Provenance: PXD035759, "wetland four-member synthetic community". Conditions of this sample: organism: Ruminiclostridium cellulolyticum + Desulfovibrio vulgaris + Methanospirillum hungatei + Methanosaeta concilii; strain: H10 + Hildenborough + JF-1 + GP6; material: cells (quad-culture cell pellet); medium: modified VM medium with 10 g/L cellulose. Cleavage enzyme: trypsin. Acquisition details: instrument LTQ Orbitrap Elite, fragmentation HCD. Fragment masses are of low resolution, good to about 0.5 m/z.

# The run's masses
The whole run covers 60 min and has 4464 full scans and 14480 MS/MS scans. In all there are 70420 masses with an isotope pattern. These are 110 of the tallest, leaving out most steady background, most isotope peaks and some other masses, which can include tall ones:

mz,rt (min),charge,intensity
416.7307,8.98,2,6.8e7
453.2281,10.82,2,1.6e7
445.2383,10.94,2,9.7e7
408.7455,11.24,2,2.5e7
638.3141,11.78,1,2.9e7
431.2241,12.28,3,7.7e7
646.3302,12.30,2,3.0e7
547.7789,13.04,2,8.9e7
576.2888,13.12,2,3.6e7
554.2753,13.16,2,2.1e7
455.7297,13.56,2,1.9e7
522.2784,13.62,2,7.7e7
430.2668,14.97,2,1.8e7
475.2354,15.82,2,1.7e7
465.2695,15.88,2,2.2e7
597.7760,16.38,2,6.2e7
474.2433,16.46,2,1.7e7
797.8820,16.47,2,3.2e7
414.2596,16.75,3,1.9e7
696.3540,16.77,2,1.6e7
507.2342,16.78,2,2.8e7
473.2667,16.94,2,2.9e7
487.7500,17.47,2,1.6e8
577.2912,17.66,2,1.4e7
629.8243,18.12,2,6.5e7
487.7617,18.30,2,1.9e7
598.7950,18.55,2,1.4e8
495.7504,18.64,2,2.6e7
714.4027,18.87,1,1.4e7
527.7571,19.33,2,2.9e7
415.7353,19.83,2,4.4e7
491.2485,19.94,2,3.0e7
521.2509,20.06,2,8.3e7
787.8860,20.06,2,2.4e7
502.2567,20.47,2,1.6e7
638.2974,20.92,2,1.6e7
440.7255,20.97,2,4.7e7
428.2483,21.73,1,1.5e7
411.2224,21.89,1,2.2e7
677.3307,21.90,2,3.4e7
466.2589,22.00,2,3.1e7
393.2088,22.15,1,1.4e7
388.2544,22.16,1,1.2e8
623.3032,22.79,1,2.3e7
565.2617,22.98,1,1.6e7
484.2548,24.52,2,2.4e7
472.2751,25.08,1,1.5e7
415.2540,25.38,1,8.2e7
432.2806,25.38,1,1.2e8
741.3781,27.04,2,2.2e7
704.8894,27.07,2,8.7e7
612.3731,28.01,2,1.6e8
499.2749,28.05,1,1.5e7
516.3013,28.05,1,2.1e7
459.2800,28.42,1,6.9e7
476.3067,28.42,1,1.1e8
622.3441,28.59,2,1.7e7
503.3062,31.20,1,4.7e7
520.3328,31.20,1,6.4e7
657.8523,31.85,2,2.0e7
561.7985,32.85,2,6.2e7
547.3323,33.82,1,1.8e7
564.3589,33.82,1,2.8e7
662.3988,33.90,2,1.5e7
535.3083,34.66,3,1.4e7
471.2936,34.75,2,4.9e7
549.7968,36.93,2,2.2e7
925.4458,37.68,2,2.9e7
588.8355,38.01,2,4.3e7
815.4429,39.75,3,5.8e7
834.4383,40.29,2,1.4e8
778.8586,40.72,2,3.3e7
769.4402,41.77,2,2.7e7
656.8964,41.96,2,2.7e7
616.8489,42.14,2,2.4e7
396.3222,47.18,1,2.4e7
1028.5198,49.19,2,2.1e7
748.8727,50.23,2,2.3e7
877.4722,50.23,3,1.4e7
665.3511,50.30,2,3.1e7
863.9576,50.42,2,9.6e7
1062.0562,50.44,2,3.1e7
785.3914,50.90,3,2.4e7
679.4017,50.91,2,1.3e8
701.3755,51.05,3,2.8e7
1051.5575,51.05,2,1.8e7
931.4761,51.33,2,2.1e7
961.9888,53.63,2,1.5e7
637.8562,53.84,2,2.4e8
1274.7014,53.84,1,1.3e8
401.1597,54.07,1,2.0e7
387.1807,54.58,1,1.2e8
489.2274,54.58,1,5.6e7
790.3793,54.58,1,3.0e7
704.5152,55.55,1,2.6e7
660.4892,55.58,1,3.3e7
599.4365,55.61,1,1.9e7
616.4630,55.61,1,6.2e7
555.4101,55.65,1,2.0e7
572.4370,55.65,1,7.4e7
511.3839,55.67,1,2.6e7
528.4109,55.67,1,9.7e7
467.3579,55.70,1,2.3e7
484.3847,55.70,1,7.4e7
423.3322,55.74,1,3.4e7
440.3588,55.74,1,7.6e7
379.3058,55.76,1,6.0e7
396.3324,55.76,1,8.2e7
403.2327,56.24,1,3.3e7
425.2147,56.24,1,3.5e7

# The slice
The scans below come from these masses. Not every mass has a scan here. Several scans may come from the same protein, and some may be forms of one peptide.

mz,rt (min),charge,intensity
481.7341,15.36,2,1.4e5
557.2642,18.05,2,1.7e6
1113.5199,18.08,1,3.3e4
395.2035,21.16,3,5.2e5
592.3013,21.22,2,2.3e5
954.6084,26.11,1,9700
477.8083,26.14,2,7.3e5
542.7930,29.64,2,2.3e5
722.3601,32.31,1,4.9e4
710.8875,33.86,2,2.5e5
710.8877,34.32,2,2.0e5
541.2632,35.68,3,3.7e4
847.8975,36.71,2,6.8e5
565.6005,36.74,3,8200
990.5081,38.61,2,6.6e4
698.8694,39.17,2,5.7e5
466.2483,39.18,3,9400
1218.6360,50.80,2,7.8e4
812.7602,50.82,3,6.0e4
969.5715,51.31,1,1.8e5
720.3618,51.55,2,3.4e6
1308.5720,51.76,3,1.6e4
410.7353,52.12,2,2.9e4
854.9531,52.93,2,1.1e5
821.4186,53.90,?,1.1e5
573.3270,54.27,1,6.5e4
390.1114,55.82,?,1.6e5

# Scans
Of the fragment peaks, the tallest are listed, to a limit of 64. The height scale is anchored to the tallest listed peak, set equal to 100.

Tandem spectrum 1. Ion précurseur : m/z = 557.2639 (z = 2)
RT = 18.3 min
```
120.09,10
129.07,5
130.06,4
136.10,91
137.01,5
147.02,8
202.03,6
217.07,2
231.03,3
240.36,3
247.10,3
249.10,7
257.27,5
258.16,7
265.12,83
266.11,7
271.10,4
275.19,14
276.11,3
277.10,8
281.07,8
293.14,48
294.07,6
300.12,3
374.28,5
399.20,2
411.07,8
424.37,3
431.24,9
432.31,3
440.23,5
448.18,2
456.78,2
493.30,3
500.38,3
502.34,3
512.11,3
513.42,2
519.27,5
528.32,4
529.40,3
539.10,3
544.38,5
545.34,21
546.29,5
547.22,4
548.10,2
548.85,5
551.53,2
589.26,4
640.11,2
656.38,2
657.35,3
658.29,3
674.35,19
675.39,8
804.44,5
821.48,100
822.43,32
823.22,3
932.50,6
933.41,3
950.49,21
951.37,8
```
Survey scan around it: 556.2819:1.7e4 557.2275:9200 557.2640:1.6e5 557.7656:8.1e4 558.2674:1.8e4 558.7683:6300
Hits:
- YEFENGVQK, confident
From: cellulase (man26A, Q0PRN0)
Identified fragments: 147.02 = y_1, 275.19 = y_2, 374.28 = y_3, 431.24 = y_4, 545.34 = y_5, 674.35 = y_6, 821.48 = y_7, 411.07 = y_7^2, 950.49 = y_8, 293.14 = b_2, 440.23 = b_3, 257.27 = y_2-H2O, 258.16 = y_2-NH3, 528.32 = y_5-NH3, 656.38 = y_6-H2O, 657.35 = y_6-NH3, 804.44 = y_7-NH3, 932.50 = y_8-H2O, 265.12 = a_2, 120.09 = F immonium, 432.31 = y_4 iso1, 546.29 = y_5 iso1, 675.39 = y_6 iso1, 822.43 = y_7 iso1, 951.37 = y_8 iso1

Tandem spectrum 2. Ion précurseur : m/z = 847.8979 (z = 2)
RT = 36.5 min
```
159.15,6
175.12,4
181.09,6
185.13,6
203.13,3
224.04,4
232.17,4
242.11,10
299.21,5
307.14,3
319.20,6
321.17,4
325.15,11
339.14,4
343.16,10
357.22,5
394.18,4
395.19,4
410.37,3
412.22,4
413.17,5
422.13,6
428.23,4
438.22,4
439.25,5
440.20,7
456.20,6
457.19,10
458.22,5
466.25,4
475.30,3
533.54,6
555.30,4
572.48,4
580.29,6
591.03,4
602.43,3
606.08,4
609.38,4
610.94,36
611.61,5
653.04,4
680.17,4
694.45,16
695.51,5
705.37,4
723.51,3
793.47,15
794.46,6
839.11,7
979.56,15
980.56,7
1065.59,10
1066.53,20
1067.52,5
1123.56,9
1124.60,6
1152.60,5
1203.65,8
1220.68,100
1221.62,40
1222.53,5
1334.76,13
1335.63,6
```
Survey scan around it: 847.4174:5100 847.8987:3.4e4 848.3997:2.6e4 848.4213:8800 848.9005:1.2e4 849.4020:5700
Hits:
- GTTTNPGSWVNNFSGR, confident
From: Uncharacterized protein (Ccel_3461, B8I286)
Identified fragments: 175.12 = y_1, 319.20 = y_3, 466.25 = y_4, 580.29 = y_5, 694.45 = y_6, 793.47 = y_7, 979.56 = y_8, 1066.53 = y_9, 1123.56 = y_10, 1220.68 = y_11, 610.94 = y_11^2, 1334.76 = y_12, 475.30 = b_5, 1203.65 = y_11-NH3, 242.11 = b_3-H2O, 343.16 = b_4-H2O, 457.19 = b_5-H2O, 555.30 = b_6-NH3, 839.11 = precursor-H2O^2, 695.51 = y_6 iso1, 794.46 = y_7 iso1, 980.56 = y_8 iso1, 1067.52 = y_9 iso1, 1124.60 = y_10 iso1, 1221.62 = y_11 iso1, 1335.63 = y_12 iso1

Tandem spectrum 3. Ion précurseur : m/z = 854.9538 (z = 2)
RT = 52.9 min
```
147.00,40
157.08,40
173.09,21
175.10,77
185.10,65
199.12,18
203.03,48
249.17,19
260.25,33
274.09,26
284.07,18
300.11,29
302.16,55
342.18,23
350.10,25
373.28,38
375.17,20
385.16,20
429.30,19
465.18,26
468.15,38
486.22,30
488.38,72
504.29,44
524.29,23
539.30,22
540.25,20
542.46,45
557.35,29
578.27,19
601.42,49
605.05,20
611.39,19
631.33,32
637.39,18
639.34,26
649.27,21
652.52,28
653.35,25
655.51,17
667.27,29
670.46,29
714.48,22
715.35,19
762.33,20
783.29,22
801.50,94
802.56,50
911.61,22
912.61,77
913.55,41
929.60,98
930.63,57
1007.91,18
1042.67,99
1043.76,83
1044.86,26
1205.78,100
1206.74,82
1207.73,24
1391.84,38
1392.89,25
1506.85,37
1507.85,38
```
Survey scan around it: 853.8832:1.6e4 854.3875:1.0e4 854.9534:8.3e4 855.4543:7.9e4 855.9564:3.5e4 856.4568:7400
Hits:
- TTDGEYLQSIIDLIK, confident
From: Carboxyl-terminal protease (Ccel_0290, B8I597)
Identified fragments: 147.00 = y_1, 260.25 = y_2, 373.28 = y_3, 488.38 = y_4, 601.42 = y_5, 714.48 = y_6, 801.50 = y_7, 929.60 = y_8, 1042.67 = y_9, 1205.78 = y_10, 1391.84 = y_12, 1506.85 = y_13, 203.03 = b_2, 375.17 = b_4, 504.29 = b_5, 667.27 = b_6, 911.61 = y_8-H2O, 185.10 = b_2-H2O, 300.11 = b_3-H2O, 486.22 = b_5-H2O, 649.27 = b_6-H2O, 762.33 = b_7-H2O, 175.10 = a_2, 639.34 = a_6, 802.56 = y_7 iso1, 930.63 = y_8 iso1, 1043.76 = y_9 iso1, 1206.74 = y_10 iso1, 1392.89 = y_12 iso1, 1507.85 = y_13 iso1

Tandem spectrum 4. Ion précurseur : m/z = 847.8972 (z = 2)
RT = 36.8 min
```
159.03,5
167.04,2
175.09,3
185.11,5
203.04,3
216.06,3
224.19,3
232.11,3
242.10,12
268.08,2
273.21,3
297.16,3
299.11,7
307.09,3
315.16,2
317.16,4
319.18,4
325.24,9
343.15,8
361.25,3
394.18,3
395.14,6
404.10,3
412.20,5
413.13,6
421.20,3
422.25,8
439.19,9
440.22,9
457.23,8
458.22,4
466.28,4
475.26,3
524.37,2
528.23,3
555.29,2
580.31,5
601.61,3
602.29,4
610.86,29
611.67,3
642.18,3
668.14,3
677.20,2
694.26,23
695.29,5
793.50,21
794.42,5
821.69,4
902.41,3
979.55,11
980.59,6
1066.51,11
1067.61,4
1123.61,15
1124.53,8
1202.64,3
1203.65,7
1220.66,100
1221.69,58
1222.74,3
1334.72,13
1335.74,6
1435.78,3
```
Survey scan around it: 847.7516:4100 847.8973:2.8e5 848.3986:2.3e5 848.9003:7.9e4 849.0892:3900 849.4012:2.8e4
Same precursor as scan 2 and at about the same time. Recurring here: scan 2's y_6, y_7, y_8, y_9, y_10, y_11, y_11^2 and y_12.
Hits:
- GTTTNPGSWVNNFSGR, confident
From: Uncharacterized protein (Ccel_3461, B8I286)
Identified fragments: 175.09 = y_1, 319.18 = y_3, 466.28 = y_4, 580.31 = y_5, 694.26 = y_6, 793.50 = y_7, 979.55 = y_8, 1066.51 = y_9, 1123.61 = y_10, 1220.66 = y_11, 610.86 = y_11^2, 1334.72 = y_12, 361.25 = b_4, 475.26 = b_5, 902.41 = b_9, 1202.64 = y_11-H2O, 1203.65 = y_11-NH3, 242.10 = b_3-H2O, 343.15 = b_4-H2O, 457.23 = b_5-H2O, 555.29 = b_6-NH3, 695.29 = y_6 iso1, 794.42 = y_7 iso1, 980.59 = y_8 iso1, 1067.61 = y_9 iso1, 1124.53 = y_10 iso1, 1221.69 = y_11 iso1, 1335.74 = y_12 iso1

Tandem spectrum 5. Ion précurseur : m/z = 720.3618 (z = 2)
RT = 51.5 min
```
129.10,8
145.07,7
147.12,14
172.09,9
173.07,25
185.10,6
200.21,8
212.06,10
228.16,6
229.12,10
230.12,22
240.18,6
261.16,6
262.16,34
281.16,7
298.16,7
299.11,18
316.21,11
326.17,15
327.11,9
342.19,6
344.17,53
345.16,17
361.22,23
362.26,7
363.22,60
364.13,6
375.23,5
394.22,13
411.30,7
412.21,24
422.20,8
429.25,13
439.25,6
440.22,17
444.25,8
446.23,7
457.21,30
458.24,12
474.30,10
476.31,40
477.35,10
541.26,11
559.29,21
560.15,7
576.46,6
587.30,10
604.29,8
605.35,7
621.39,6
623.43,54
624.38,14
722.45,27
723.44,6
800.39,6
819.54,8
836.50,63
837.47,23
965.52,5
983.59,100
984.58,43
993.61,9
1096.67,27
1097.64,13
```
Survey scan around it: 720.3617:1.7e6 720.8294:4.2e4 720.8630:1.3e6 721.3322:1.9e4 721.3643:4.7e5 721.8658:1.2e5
Hits:
- DGGNLFNVFLTDK, confident
From: Cell shape-determining protein MreC (Ccel_2562, B8I6P8)
Identified fragments: 147.12 = y_1, 262.16 = y_2, 363.22 = y_3, 476.31 = y_4, 623.43 = y_5, 722.45 = y_6, 836.50 = y_7, 983.59 = y_8, 1096.67 = y_9, 173.07 = b_2, 230.12 = b_3, 344.17 = b_4, 457.21 = b_5, 604.29 = b_6, 129.10 = y_1-H2O, 965.52 = y_8-H2O, 212.06 = b_3-H2O, 326.17 = b_4-H2O, 439.25 = b_5-H2O, 440.22 = b_5-NH3, 587.30 = b_6-NH3, 800.39 = b_8-NH3, 145.07 = a_2, 316.21 = a_4, 429.25 = a_5, 364.13 = y_3 iso1, 458.24 = b_5 iso1, 477.35 = y_4 iso1, 624.38 = y_5 iso1, 723.44 = y_6 iso1, 837.47 = y_7 iso1, 984.58 = y_8 iso1, 1097.64 = y_9 iso1

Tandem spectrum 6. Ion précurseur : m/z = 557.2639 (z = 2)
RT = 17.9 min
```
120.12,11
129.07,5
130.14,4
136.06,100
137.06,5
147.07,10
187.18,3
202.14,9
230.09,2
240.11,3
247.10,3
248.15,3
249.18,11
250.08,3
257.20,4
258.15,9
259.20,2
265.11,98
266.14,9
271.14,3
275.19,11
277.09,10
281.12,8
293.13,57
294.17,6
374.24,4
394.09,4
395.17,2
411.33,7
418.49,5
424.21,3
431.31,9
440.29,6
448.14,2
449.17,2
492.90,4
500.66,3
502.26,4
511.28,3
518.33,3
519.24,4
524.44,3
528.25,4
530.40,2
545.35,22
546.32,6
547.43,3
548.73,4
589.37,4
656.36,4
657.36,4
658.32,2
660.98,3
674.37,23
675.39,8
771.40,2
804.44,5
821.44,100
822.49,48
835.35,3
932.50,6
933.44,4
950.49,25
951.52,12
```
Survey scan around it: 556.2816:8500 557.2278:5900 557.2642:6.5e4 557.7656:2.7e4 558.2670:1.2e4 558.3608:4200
Same precursor as scan 1 and at about the same time. Recurring here: scan 1's y_1, y_2, y_3, y_4, y_5, y_6, y_7 and y_8.
Hits:
- YEFENGVQK, confident
From: cellulase (man26A, Q0PRN0)
Identified fragments: 147.07 = y_1, 275.19 = y_2, 374.24 = y_3, 431.31 = y_4, 545.35 = y_5, 674.37 = y_6, 821.44 = y_7, 950.49 = y_8, 293.13 = b_2, 440.29 = b_3, 257.20 = y_2-H2O, 258.15 = y_2-NH3, 528.25 = y_5-NH3, 656.36 = y_6-H2O, 804.44 = y_7-NH3, 932.50 = y_8-H2O, 265.11 = a_2, 120.12 = F immonium, 546.32 = y_5 iso1, 675.39 = y_6 iso1, 822.49 = y_7 iso1, 951.52 = y_8 iso1

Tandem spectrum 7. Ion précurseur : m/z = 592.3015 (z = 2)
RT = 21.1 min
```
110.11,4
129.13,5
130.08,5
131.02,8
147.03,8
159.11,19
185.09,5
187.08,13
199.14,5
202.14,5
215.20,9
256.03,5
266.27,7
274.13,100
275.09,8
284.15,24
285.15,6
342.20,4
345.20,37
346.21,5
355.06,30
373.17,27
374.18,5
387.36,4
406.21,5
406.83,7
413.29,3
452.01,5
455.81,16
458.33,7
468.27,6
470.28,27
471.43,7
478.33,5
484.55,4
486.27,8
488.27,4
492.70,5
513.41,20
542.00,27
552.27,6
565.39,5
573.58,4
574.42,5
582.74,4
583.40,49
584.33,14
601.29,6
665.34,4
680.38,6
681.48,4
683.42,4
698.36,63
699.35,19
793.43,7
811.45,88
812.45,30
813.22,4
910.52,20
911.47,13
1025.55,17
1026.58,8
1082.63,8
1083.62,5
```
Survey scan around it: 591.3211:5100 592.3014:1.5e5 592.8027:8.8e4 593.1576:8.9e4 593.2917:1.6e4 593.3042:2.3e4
Hits:
- TGDVLDLGEHK, confident
From: Beta-lactamase domain protein (Ccel_0321, B8I5P1)
Identified fragments: 147.03 = y_1, 284.15 = y_2, 413.29 = y_3, 470.28 = y_4, 698.36 = y_6, 811.45 = y_7, 406.21 = y_7^2, 910.52 = y_8, 455.81 = y_8^2, 1025.55 = y_9, 513.41 = y_9^2, 1082.63 = y_10, 542.00 = y_10^2, 159.11 = b_2, 274.13 = b_3, 373.17 = b_4, 486.27 = b_5, 601.29 = b_6, 129.13 = y_1-H2O, 266.27 = y_2-H2O, 565.39 = y_5-H2O, 680.38 = y_6-H2O, 793.43 = y_7-H2O, 256.03 = b_3-H2O, 355.06 = b_4-H2O, 468.27 = b_5-H2O, 131.02 = a_2, 345.20 = a_4, 458.33 = a_5, 110.11 = H immonium, 374.18 = b_4 iso1, 471.43 = y_4 iso1, 699.35 = y_6 iso1, 812.45 = y_7 iso1, 911.47 = y_8 iso1, 1026.58 = y_9 iso1, 1083.62 = y_10 iso1

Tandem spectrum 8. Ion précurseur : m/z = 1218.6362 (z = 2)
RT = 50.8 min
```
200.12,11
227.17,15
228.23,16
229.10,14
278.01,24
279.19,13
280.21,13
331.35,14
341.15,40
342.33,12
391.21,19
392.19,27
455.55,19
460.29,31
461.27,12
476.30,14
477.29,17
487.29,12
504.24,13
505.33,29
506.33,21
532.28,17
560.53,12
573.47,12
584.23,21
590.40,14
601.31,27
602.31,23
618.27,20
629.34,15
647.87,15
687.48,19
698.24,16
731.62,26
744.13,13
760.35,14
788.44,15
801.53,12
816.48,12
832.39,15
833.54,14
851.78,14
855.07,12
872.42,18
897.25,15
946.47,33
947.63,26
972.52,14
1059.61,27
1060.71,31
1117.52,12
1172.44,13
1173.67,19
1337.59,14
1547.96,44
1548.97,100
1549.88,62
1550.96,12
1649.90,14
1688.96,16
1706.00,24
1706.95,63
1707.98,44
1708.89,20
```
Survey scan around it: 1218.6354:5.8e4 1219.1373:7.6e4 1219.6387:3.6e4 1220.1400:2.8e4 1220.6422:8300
Hits:
- LLNYNIGTPDYILDANSVEAIK, confident
From: Carboxyl-terminal protease (Ccel_0290, B8I597)
Identified fragments: 331.35 = y_3, 460.29 = y_4, 760.35 = y_7, 946.47 = y_9, 1059.61 = y_10, 1172.44 = y_11, 1547.96 = y_14, 1706.00 = y_16, 227.17 = b_2, 341.15 = b_3, 504.24 = b_4, 618.27 = b_5, 731.62 = b_6, 788.44 = b_7, 629.34 = y_6-NH3, 1688.96 = y_16-NH3, 487.29 = b_4-NH3, 601.31 = b_5-NH3, 872.42 = b_8-NH3, 476.30 = a_4, 590.40 = a_5, 461.27 = y_4 iso1

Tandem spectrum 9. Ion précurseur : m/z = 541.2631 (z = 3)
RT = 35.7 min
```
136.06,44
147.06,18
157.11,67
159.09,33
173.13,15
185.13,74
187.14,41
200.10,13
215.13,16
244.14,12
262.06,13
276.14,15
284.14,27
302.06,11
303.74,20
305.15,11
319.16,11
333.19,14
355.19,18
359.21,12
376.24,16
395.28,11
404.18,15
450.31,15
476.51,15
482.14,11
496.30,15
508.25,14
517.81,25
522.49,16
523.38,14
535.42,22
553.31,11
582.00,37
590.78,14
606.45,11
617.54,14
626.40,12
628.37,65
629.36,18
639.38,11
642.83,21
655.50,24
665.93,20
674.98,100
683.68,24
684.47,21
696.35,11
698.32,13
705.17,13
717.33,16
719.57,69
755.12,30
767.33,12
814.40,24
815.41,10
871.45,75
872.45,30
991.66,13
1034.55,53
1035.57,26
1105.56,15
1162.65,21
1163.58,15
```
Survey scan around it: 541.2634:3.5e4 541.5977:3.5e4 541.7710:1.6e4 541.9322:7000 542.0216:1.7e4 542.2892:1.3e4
Hits:
- LAAGFGAYGWSGEAHK, confident
From: Beta-lactamase domain protein (Ccel_0321, B8I5P1)
Identified fragments: 147.06 = y_1, 284.14 = y_2, 355.19 = y_3, 628.37 = y_6, 814.40 = y_7, 871.45 = y_8, 1034.55 = y_9, 517.81 = y_9^2, 1105.56 = y_10, 553.31 = y_10^2, 1162.65 = y_11, 582.00 = y_11^2, 655.50 = y_12^2, 719.57 = y_14^2, 755.12 = y_15^2, 185.13 = b_2, 376.24 = b_8^2, 674.98 = y_13-H2O^2, 157.11 = a_2, 535.42 = precursor-H2O^3, 136.06 = Y immonium, 159.09 = W immonium, 629.36 = y_6 iso1, 815.41 = y_7 iso1, 872.45 = y_8 iso1, 1035.57 = y_9 iso1, 1163.58 = y_11 iso1

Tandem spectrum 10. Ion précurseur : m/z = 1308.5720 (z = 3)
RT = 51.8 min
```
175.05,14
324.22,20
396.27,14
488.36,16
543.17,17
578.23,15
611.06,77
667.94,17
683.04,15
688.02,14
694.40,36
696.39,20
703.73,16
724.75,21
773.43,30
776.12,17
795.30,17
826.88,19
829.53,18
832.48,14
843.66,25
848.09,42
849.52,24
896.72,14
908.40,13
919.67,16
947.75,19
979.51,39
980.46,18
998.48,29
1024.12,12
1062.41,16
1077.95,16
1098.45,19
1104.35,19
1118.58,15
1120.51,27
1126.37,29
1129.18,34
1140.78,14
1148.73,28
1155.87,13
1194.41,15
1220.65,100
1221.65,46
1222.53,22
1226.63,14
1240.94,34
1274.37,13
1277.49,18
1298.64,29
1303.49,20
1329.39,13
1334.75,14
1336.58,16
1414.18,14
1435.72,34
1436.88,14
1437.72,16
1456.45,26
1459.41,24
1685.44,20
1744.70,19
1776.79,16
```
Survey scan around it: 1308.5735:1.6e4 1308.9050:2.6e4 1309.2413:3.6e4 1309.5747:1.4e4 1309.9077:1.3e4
Relative to scan 2, the neutral mass is about 2228.91 Da heavier. The peaks in common include that scan's y_1, y_6, y_11, y_11^2 and y_12.
Hits:
- MTNGGNQYIYSDNPEMLWDGTTTNPGSWVNNFSGR, probable
From: Uncharacterized protein (Ccel_3461, B8I286)
Identified fragments: 175.05 = y_1, 694.40 = y_6, 1220.65 = y_11, 611.06 = y_11^2, 1334.75 = y_12, 667.94 = y_12^2, 1435.72 = y_13, 848.09 = y_16^2, 998.48 = y_18^2, 1120.51 = y_20^2, 908.40 = b_16^2, 1194.41 = b_21^2, 979.51 = y_8 or b_9, 1221.65 = y_11 iso1, 1436.88 = y_13 iso1

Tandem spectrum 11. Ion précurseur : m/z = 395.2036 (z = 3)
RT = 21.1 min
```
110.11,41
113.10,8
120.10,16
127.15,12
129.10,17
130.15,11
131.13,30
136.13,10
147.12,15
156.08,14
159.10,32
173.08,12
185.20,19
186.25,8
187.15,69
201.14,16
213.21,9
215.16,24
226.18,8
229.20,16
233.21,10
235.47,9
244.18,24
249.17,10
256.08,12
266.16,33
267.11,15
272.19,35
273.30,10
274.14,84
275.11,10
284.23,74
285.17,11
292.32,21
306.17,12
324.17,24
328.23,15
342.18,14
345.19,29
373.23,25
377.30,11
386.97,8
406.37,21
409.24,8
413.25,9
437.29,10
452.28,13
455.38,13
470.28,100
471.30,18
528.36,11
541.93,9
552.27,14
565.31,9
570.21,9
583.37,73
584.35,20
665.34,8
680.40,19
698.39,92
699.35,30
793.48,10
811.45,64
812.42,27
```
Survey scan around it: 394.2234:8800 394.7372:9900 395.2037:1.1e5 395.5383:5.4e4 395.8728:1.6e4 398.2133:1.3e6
Same neutral mass as scan 7, in a different charge state and at about the same time. The peaks in common include that scan's y_1, y_2, y_3, y_4, y_6, y_7, y_7^2 and y_10^2.
Hits:
- TGDVLDLGEHK, confident
From: Beta-lactamase domain protein (Ccel_0321, B8I5P1)
Identified fragments: 147.12 = y_1, 284.23 = y_2, 413.25 = y_3, 470.28 = y_4, 583.37 = y_5, 698.39 = y_6, 811.45 = y_7, 406.37 = y_7^2, 541.93 = y_10^2, 159.10 = b_2, 274.14 = b_3, 373.23 = b_4, 187.15 = b_4^2, 129.10 = y_1-H2O, 266.16 = y_2-H2O, 452.28 = y_4-H2O, 256.08 = b_3-H2O, 131.13 = a_2, 345.19 = a_4, 292.32 = y_5^2 or b_6-H2O^2, 110.11 = H immonium, 471.30 = y_4 iso1, 584.35 = y_5 iso1, 699.35 = y_6 iso1, 812.42 = y_7 iso1

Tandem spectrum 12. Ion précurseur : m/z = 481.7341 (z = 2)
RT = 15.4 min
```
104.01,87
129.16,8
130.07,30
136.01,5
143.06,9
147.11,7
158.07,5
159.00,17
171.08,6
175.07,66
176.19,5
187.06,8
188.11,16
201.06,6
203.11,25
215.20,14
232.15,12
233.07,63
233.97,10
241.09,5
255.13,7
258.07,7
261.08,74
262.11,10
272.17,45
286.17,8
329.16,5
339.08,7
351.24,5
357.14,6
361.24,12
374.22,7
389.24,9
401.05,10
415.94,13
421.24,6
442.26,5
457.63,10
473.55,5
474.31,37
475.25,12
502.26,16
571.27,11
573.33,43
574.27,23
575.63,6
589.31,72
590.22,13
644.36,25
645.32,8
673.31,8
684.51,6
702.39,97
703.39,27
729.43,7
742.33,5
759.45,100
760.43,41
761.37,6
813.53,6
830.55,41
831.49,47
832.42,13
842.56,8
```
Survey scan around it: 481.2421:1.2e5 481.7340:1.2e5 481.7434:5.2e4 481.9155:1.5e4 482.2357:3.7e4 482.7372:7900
Hits:
- MELSTEPR, confident
From: DUF3781 domain-containing protein (Ccel_2739, B8I7H7)
Identified fragments: 175.07 = y_1, 272.17 = y_2, 502.26 = y_4, 589.31 = y_5, 702.39 = y_6, 831.49 = y_7, 261.08 = b_2, 374.22 = b_3, 158.07 = y_1-NH3, 255.13 = y_2-NH3, 571.27 = y_5-H2O, 286.17 = y_5-H2O^2, 684.51 = y_6-H2O, 813.53 = y_7-H2O, 357.14 = b_3-NH3, 673.31 = b_6-H2O, 233.07 = a_2, 590.22 = y_5 iso1, 703.39 = y_6 iso1, 832.42 = y_7 iso1

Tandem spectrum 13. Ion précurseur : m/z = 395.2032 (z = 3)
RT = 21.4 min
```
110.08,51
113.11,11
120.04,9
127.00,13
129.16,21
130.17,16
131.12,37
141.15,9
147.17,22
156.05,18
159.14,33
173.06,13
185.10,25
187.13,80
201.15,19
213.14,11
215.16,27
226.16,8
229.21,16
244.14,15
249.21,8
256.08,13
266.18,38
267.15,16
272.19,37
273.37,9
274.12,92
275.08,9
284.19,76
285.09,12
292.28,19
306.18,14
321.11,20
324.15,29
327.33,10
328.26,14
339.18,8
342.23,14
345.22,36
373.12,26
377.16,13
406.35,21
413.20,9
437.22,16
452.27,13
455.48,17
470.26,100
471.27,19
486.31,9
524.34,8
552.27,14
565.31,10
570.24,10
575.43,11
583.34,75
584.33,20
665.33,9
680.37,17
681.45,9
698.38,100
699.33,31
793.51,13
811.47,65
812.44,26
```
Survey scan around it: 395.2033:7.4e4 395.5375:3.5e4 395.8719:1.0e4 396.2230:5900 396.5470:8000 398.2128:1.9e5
Same neutral mass as scan 7, in a different charge state and at about the same time. The peaks in common include that scan's b_5, y_1, y_2, y_3, y_4, y_6, y_7 and y_7^2.
Hits:
- TGDVLDLGEHK, confident
From: Beta-lactamase domain protein (Ccel_0321, B8I5P1)
Identified fragments: 147.17 = y_1, 284.19 = y_2, 413.20 = y_3, 470.26 = y_4, 583.34 = y_5, 698.38 = y_6, 811.47 = y_7, 406.35 = y_7^2, 159.14 = b_2, 274.12 = b_3, 373.12 = b_4, 486.31 = b_5, 129.16 = y_1-H2O, 266.18 = y_2-H2O, 452.27 = y_4-H2O, 256.08 = b_3-H2O, 131.12 = a_2, 292.28 = y_5^2 or b_6-H2O^2, 110.08 = H immonium, 471.27 = y_4 iso1, 584.33 = y_5 iso1, 699.33 = y_6 iso1, 812.44 = y_7 iso1

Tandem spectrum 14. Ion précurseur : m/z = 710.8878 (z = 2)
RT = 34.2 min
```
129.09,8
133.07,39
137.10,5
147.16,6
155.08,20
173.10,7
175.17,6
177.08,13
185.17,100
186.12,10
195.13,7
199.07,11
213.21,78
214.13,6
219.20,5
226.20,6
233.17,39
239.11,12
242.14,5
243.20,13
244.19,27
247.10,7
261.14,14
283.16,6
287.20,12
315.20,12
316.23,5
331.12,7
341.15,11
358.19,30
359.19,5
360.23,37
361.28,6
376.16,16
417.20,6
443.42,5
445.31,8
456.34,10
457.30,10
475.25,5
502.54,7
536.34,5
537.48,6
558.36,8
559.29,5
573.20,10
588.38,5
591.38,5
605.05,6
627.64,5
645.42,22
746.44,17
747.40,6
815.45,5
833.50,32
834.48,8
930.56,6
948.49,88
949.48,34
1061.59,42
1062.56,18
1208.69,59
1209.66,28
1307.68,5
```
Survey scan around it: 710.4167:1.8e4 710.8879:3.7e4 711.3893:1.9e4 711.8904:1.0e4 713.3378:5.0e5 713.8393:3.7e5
Hits:
- IVFLDSTSTVNPK, confident
From: Uncharacterized protein (Ccel_3461, B8I286)
Identified fragments: 147.16 = y_1, 244.19 = y_2, 358.19 = y_3, 457.30 = y_4, 558.36 = y_5, 645.42 = y_6, 746.44 = y_7, 833.50 = y_8, 417.20 = y_8^2, 948.49 = y_9, 1061.59 = y_10, 1208.69 = y_11, 605.05 = y_11^2, 1307.68 = y_12, 213.21 = b_2, 360.23 = b_3, 588.38 = b_5, 129.09 = y_1-H2O, 226.20 = y_2-H2O, 341.15 = y_3-NH3, 815.45 = y_8-H2O, 930.56 = y_9-H2O, 195.13 = b_2-H2O, 456.34 = b_4-NH3, 185.17 = a_2, 445.31 = a_4, 359.19 = y_3 iso1, 361.28 = b_3 iso1, 747.40 = y_7 iso1, 834.48 = y_8 iso1, 949.48 = y_9 iso1, 1062.56 = y_10 iso1, 1209.66 = y_11 iso1

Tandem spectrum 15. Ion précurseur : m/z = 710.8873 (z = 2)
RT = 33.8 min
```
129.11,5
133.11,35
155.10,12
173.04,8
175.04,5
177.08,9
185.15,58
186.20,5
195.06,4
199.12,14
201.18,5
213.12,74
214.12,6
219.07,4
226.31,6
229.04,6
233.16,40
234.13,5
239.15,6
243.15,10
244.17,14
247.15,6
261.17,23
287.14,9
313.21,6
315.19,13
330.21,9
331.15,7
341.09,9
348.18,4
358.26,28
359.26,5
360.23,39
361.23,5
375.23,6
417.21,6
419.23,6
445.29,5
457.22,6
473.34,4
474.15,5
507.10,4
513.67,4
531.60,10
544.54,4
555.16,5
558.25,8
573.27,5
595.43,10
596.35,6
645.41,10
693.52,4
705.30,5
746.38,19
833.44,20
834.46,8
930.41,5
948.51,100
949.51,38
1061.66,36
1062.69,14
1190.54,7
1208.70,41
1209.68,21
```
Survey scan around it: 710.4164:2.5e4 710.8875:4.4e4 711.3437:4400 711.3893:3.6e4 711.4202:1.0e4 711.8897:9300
Same precursor as scan 14 and at about the same time. The peaks in common include scan 14's y_5, y_6, y_7, y_8, y_8^2, y_9, y_10 and y_11.
Hits:
- IVFLDSTSTVNPK, confident
From: Uncharacterized protein (Ccel_3461, B8I286)
Identified fragments: 244.17 = y_2, 358.26 = y_3, 457.22 = y_4, 558.25 = y_5, 645.41 = y_6, 746.38 = y_7, 833.44 = y_8, 417.21 = y_8^2, 948.51 = y_9, 1061.66 = y_10, 531.60 = y_10^2, 1208.70 = y_11, 213.12 = b_2, 360.23 = b_3, 473.34 = b_4, 129.11 = y_1-H2O, 930.41 = y_9-H2O, 1190.54 = y_11-H2O, 195.06 = b_2-H2O, 185.15 = a_2, 445.29 = a_4, 359.26 = y_3 iso1, 361.23 = b_3 iso1, 834.46 = y_8 iso1, 949.51 = y_9 iso1, 1062.69 = y_10 iso1, 1209.68 = y_11 iso1

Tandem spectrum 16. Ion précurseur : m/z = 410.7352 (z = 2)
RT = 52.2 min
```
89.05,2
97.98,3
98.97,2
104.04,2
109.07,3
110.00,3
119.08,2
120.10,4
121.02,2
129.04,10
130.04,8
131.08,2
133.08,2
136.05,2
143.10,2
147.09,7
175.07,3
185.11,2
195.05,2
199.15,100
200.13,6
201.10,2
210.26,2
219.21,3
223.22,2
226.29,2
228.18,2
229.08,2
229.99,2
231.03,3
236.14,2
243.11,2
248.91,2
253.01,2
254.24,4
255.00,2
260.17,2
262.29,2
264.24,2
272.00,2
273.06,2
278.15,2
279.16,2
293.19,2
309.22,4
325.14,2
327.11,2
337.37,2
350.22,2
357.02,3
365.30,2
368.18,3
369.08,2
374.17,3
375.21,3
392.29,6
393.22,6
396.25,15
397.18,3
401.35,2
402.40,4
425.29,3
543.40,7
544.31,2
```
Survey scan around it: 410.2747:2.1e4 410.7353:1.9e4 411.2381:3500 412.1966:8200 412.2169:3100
Hits: not identified

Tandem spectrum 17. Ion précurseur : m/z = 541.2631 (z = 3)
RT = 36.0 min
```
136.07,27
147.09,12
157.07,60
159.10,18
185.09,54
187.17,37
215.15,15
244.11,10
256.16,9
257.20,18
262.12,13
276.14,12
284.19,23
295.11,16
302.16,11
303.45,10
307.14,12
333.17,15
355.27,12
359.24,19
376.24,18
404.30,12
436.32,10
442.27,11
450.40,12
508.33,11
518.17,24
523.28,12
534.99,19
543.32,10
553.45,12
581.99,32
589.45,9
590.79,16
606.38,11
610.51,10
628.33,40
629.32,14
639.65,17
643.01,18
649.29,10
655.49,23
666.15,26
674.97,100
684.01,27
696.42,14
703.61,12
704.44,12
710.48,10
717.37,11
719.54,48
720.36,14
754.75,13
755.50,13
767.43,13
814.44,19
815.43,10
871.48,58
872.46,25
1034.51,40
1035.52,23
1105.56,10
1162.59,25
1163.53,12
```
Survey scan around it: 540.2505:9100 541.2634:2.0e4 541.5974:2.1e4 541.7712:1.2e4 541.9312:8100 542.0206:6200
The same precursor as scan 9 and at about the same time. The peaks in common include scan 9's y_9, y_10, y_10^2, y_11, y_11^2, y_12^2, y_14^2 and y_15^2.
Hits:
- LAAGFGAYGWSGEAHK, confident
From: Beta-lactamase domain protein (Ccel_0321, B8I5P1)
Identified fragments: 147.09 = y_1, 284.19 = y_2, 355.27 = y_3, 628.33 = y_6, 814.44 = y_7, 871.48 = y_8, 436.32 = y_8^2, 1034.51 = y_9, 1105.56 = y_10, 553.45 = y_10^2, 1162.59 = y_11, 581.99 = y_11^2, 655.49 = y_12^2, 684.01 = y_13^2, 719.54 = y_14^2, 754.75 = y_15^2, 185.09 = b_2, 256.16 = b_3, 376.24 = b_8^2, 523.28 = y_5-H2O, 674.97 = y_13-H2O^2, 442.27 = b_5-H2O, 157.07 = a_2 or b_4^2, 136.07 = Y immonium, 159.10 = W immonium, 629.32 = y_6 iso1, 815.43 = y_7 iso1, 872.46 = y_8 iso1, 1035.52 = y_9 iso1, 1163.53 = y_11 iso1

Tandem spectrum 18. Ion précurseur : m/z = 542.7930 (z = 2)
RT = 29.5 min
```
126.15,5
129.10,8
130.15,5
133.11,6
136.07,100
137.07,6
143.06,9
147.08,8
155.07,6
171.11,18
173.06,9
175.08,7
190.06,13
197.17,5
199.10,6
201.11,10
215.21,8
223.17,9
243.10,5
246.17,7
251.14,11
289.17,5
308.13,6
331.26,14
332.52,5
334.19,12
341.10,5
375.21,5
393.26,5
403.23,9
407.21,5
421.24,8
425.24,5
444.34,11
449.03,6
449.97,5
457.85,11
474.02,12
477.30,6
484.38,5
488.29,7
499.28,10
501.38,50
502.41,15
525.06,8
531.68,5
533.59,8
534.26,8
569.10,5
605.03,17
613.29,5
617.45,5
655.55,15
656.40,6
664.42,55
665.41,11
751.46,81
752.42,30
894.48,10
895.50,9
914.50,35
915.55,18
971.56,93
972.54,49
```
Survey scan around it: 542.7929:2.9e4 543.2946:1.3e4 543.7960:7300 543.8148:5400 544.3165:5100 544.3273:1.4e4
Hits:
- IGYSYGLGVR, confident
From: Beta-lactamase (Ccel_2525, B8I688)
Identified fragments: 175.08 = y_1, 331.26 = y_3, 444.34 = y_4, 501.38 = y_5, 251.14 = y_5^2, 664.42 = y_6, 751.46 = y_7, 914.50 = y_8, 457.85 = y_8^2, 971.56 = y_9, 171.11 = b_2, 334.19 = b_3, 421.24 = b_4, 484.38 = y_5-NH3, 403.23 = b_4-H2O, 143.06 = a_2, 393.26 = a_4, 613.29 = a_6, 136.07 = Y immonium, 502.41 = y_5 iso1, 665.41 = y_6 iso1, 752.42 = y_7 iso1, 915.55 = y_8 iso1, 972.54 = y_9 iso1

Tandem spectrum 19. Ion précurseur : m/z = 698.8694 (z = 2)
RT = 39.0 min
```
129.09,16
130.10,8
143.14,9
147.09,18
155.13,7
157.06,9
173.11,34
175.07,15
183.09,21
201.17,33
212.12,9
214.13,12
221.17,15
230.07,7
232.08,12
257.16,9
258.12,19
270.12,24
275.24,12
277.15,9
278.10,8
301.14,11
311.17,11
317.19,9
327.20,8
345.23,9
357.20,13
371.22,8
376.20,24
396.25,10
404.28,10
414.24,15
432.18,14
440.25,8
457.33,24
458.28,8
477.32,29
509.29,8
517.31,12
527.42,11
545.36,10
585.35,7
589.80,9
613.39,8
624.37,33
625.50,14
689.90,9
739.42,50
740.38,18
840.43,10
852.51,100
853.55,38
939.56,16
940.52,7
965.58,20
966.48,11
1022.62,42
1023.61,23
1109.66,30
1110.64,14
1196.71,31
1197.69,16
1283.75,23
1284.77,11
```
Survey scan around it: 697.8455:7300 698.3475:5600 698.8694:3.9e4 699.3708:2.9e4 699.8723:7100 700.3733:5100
Hits:
- LSSSGILDFTTQK, confident
From: Carboxyl-terminal protease (Ccel_0290, B8I597)
Identified fragments: 147.09 = y_1, 275.24 = y_2, 376.20 = y_3, 477.32 = y_4, 624.37 = y_5, 739.42 = y_6, 852.51 = y_7, 965.58 = y_8, 1022.62 = y_9, 1109.66 = y_10, 1196.71 = y_11, 1283.75 = y_12, 201.17 = b_2, 432.18 = b_5, 545.36 = b_6, 257.16 = y_2-H2O, 183.09 = b_2-H2O, 270.12 = b_3-H2O, 357.20 = b_4-H2O, 414.24 = b_5-H2O, 527.42 = b_6-H2O, 173.11 = a_2, 404.28 = a_5, 517.31 = a_6, 689.90 = precursor-H2O^2, 625.50 = y_5 iso1, 740.38 = y_6 iso1, 853.55 = y_7 iso1, 966.48 = y_8 iso1, 1023.61 = y_9 iso1, 1110.64 = y_10 iso1, 1197.69 = y_11 iso1, 1284.77 = y_12 iso1

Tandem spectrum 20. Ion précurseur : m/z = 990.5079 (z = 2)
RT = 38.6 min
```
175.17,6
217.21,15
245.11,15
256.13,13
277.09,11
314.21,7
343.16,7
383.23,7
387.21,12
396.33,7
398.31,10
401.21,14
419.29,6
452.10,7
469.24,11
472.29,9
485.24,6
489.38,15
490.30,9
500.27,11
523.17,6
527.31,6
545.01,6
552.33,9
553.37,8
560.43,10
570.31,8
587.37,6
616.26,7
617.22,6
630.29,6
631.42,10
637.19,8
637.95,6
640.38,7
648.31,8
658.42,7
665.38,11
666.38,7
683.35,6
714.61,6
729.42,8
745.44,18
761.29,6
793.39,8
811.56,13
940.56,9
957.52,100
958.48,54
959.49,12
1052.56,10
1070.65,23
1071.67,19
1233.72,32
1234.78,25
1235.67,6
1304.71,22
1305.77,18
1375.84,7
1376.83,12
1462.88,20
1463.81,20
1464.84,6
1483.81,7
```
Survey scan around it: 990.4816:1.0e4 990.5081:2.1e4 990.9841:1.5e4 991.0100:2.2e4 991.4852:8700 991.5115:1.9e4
Hits:
- MISSVSAAYIPDNAATLQK, confident
From: Uncharacterized protein (Ccel_3461, B8I286)
Identified fragments: 489.38 = y_4, 560.43 = y_5, 631.42 = y_6, 745.44 = y_7, 957.52 = y_9, 1070.65 = y_10, 1233.72 = y_11, 1304.71 = y_12, 1375.84 = y_13, 1462.88 = y_14, 245.11 = b_2, 419.29 = b_4, 1235.67 = b_12, 472.29 = y_4-NH3, 940.56 = y_9-NH3, 1052.56 = y_10-H2O, 314.21 = b_3-H2O, 401.21 = b_4-H2O, 500.27 = b_5-H2O, 587.37 = b_6-H2O, 658.42 = b_7-H2O, 729.42 = b_8-H2O, 217.21 = a_2, 648.31 = a_7, 1463.81 = a_15, 958.48 = y_9 iso1, 1071.67 = y_10 iso1, 1234.78 = y_11 iso1, 1305.77 = y_12 iso1

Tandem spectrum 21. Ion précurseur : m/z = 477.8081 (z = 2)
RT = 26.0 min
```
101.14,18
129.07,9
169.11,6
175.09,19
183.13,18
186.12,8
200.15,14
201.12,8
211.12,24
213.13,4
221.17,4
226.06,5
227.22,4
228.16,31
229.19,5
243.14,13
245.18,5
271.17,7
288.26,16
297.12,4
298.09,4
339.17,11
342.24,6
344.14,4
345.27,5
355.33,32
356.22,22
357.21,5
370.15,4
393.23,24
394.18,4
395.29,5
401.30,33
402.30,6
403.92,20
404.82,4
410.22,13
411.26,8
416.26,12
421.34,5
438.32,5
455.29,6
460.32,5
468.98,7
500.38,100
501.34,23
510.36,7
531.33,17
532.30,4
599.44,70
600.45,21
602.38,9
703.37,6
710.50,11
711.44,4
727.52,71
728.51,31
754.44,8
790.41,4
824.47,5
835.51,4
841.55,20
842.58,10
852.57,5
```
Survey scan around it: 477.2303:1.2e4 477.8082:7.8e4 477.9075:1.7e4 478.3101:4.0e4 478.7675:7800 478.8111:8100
Hits:
- LNQVVILR, confident
From: Cell shape-determining protein MreC (Ccel_2562, B8I6P8)
Identified fragments: 175.09 = y_1, 288.26 = y_2, 401.30 = y_3, 500.38 = y_4, 599.44 = y_5, 727.52 = y_6, 841.55 = y_7, 421.34 = y_7^2, 228.16 = b_2, 356.22 = b_3, 455.29 = b_4, 271.17 = y_2-NH3, 710.50 = y_6-NH3, 824.47 = y_7-NH3, 211.12 = b_2-NH3, 339.17 = b_3-NH3, 438.32 = b_4-NH3, 200.15 = a_2, 468.98 = precursor-H2O^2, 357.21 = b_3 iso1, 402.30 = y_3 iso1, 501.34 = y_4 iso1, 600.45 = y_5 iso1, 711.44 = y_6-NH3 iso1, 728.51 = y_6 iso1, 842.58 = y_7 iso1

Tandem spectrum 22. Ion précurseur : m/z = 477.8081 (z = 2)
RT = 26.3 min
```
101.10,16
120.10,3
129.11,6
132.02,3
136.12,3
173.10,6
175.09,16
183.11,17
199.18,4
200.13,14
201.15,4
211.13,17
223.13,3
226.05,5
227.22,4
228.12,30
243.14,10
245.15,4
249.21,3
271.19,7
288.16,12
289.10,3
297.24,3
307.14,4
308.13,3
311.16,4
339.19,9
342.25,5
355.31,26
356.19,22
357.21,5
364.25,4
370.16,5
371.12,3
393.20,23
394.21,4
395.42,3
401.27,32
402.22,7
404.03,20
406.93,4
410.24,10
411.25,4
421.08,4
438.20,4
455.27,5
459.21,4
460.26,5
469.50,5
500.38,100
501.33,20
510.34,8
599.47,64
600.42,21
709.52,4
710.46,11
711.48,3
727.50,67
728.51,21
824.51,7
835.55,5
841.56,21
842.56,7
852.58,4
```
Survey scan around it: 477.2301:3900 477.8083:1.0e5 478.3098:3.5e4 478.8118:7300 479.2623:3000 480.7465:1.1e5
Same precursor as scan 21 and at about the same time. Shared peaks include scan 21's b_4, y_1, y_2, y_3, y_4, y_5, y_6 and y_7.
Hits:
- LNQVVILR, confident
From: Cell shape-determining protein MreC (Ccel_2562, B8I6P8)
Identified fragments: 175.09 = y_1, 288.16 = y_2, 401.27 = y_3, 500.38 = y_4, 599.47 = y_5, 727.50 = y_6, 364.25 = y_6^2, 841.56 = y_7, 228.12 = b_2, 356.19 = b_3, 455.27 = b_4, 271.19 = y_2-NH3, 710.46 = y_6-NH3, 824.51 = y_7-NH3, 211.13 = b_2-NH3, 339.19 = b_3-NH3, 438.20 = b_4-NH3, 200.13 = a_2, 357.21 = b_3 iso1, 402.22 = y_3 iso1, 501.33 = y_4 iso1, 600.42 = y_5 iso1, 711.48 = y_6-NH3 iso1, 728.51 = y_6 iso1, 842.56 = y_7 iso1

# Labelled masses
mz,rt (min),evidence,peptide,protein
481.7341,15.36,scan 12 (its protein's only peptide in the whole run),MELSTEPR,DUF3781 domain-containing protein (B8I7H7) (rests on one peptide)
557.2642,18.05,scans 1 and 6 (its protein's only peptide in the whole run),YEFENGVQK,man26A (rests on one peptide)
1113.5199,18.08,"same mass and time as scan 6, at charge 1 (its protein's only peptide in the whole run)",YEFENGVQK,man26A (rests on one peptide)
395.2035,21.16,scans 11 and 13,TGDVLDLGEHK,Beta-lactamase domain protein (B8I5P1)
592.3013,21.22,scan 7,TGDVLDLGEHK,Beta-lactamase domain protein (B8I5P1)
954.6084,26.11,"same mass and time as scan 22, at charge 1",LNQVVILR,Cell shape-determining protein MreC (B8I6P8)
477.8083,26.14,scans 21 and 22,LNQVVILR,Cell shape-determining protein MreC (B8I6P8)
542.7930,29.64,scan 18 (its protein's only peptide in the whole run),IGYSYGLGVR,Beta-lactamase (B8I688) (rests on one peptide)
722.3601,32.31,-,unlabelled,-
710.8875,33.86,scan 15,IVFLDSTSTVNPK,Uncharacterized protein (B8I286)
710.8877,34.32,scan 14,IVFLDSTSTVNPK,Uncharacterized protein (B8I286)
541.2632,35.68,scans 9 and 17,LAAGFGAYGWSGEAHK,Beta-lactamase domain protein (B8I5P1)
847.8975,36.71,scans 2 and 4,GTTTNPGSWVNNFSGR,Uncharacterized protein (B8I286)
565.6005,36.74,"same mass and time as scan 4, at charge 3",GTTTNPGSWVNNFSGR,Uncharacterized protein (B8I286)
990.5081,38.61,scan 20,MISSVSAAYIPDNAATLQK,Uncharacterized protein (B8I286)
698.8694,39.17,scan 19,LSSSGILDFTTQK,Carboxyl-terminal protease (B8I597)
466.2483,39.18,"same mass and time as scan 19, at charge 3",LSSSGILDFTTQK,Carboxyl-terminal protease (B8I597)
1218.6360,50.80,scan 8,LLNYNIGTPDYILDANSVEAIK,Carboxyl-terminal protease (B8I597)
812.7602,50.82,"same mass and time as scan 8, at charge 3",LLNYNIGTPDYILDANSVEAIK,Carboxyl-terminal protease (B8I597)
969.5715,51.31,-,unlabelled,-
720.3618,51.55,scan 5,DGGNLFNVFLTDK,Cell shape-determining protein MreC (B8I6P8)
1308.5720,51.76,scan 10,MTNGGNQYIYSDNPEMLWDGTTTNPGSWVNNFSGR,Uncharacterized protein (B8I286)
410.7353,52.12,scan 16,unlabelled,-
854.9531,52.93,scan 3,TTDGEYLQSIIDLIK,Carboxyl-terminal protease (B8I597)
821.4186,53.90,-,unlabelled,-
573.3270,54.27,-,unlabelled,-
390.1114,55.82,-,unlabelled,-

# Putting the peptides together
- Scans 2, 4, 10, 14, 15 and 20: 4 peptides of Uncharacterized protein (Ccel_3461, B8I286). These scans cover residues 19-72 and 192-204 of its 386 residues.
- Scans 3, 8 and 19: 3 peptides of Carboxyl-terminal protease (Ccel_0290, B8I597). These scans cover residues 32-46, 421-442 and 450-462 of its 488 residues.
- Scans 5, 21 and 22: 2 peptides of Cell shape-determining protein MreC (Ccel_2562, B8I6P8). These scans cover residues 125-137 and 264-271 of its 286 residues.
- Scans 7, 9, 11, 13 and 17: 2 peptides of Beta-lactamase domain protein (Ccel_0321, B8I5P1). These scans cover residues 124-134 and 335-350 of its 396 residues.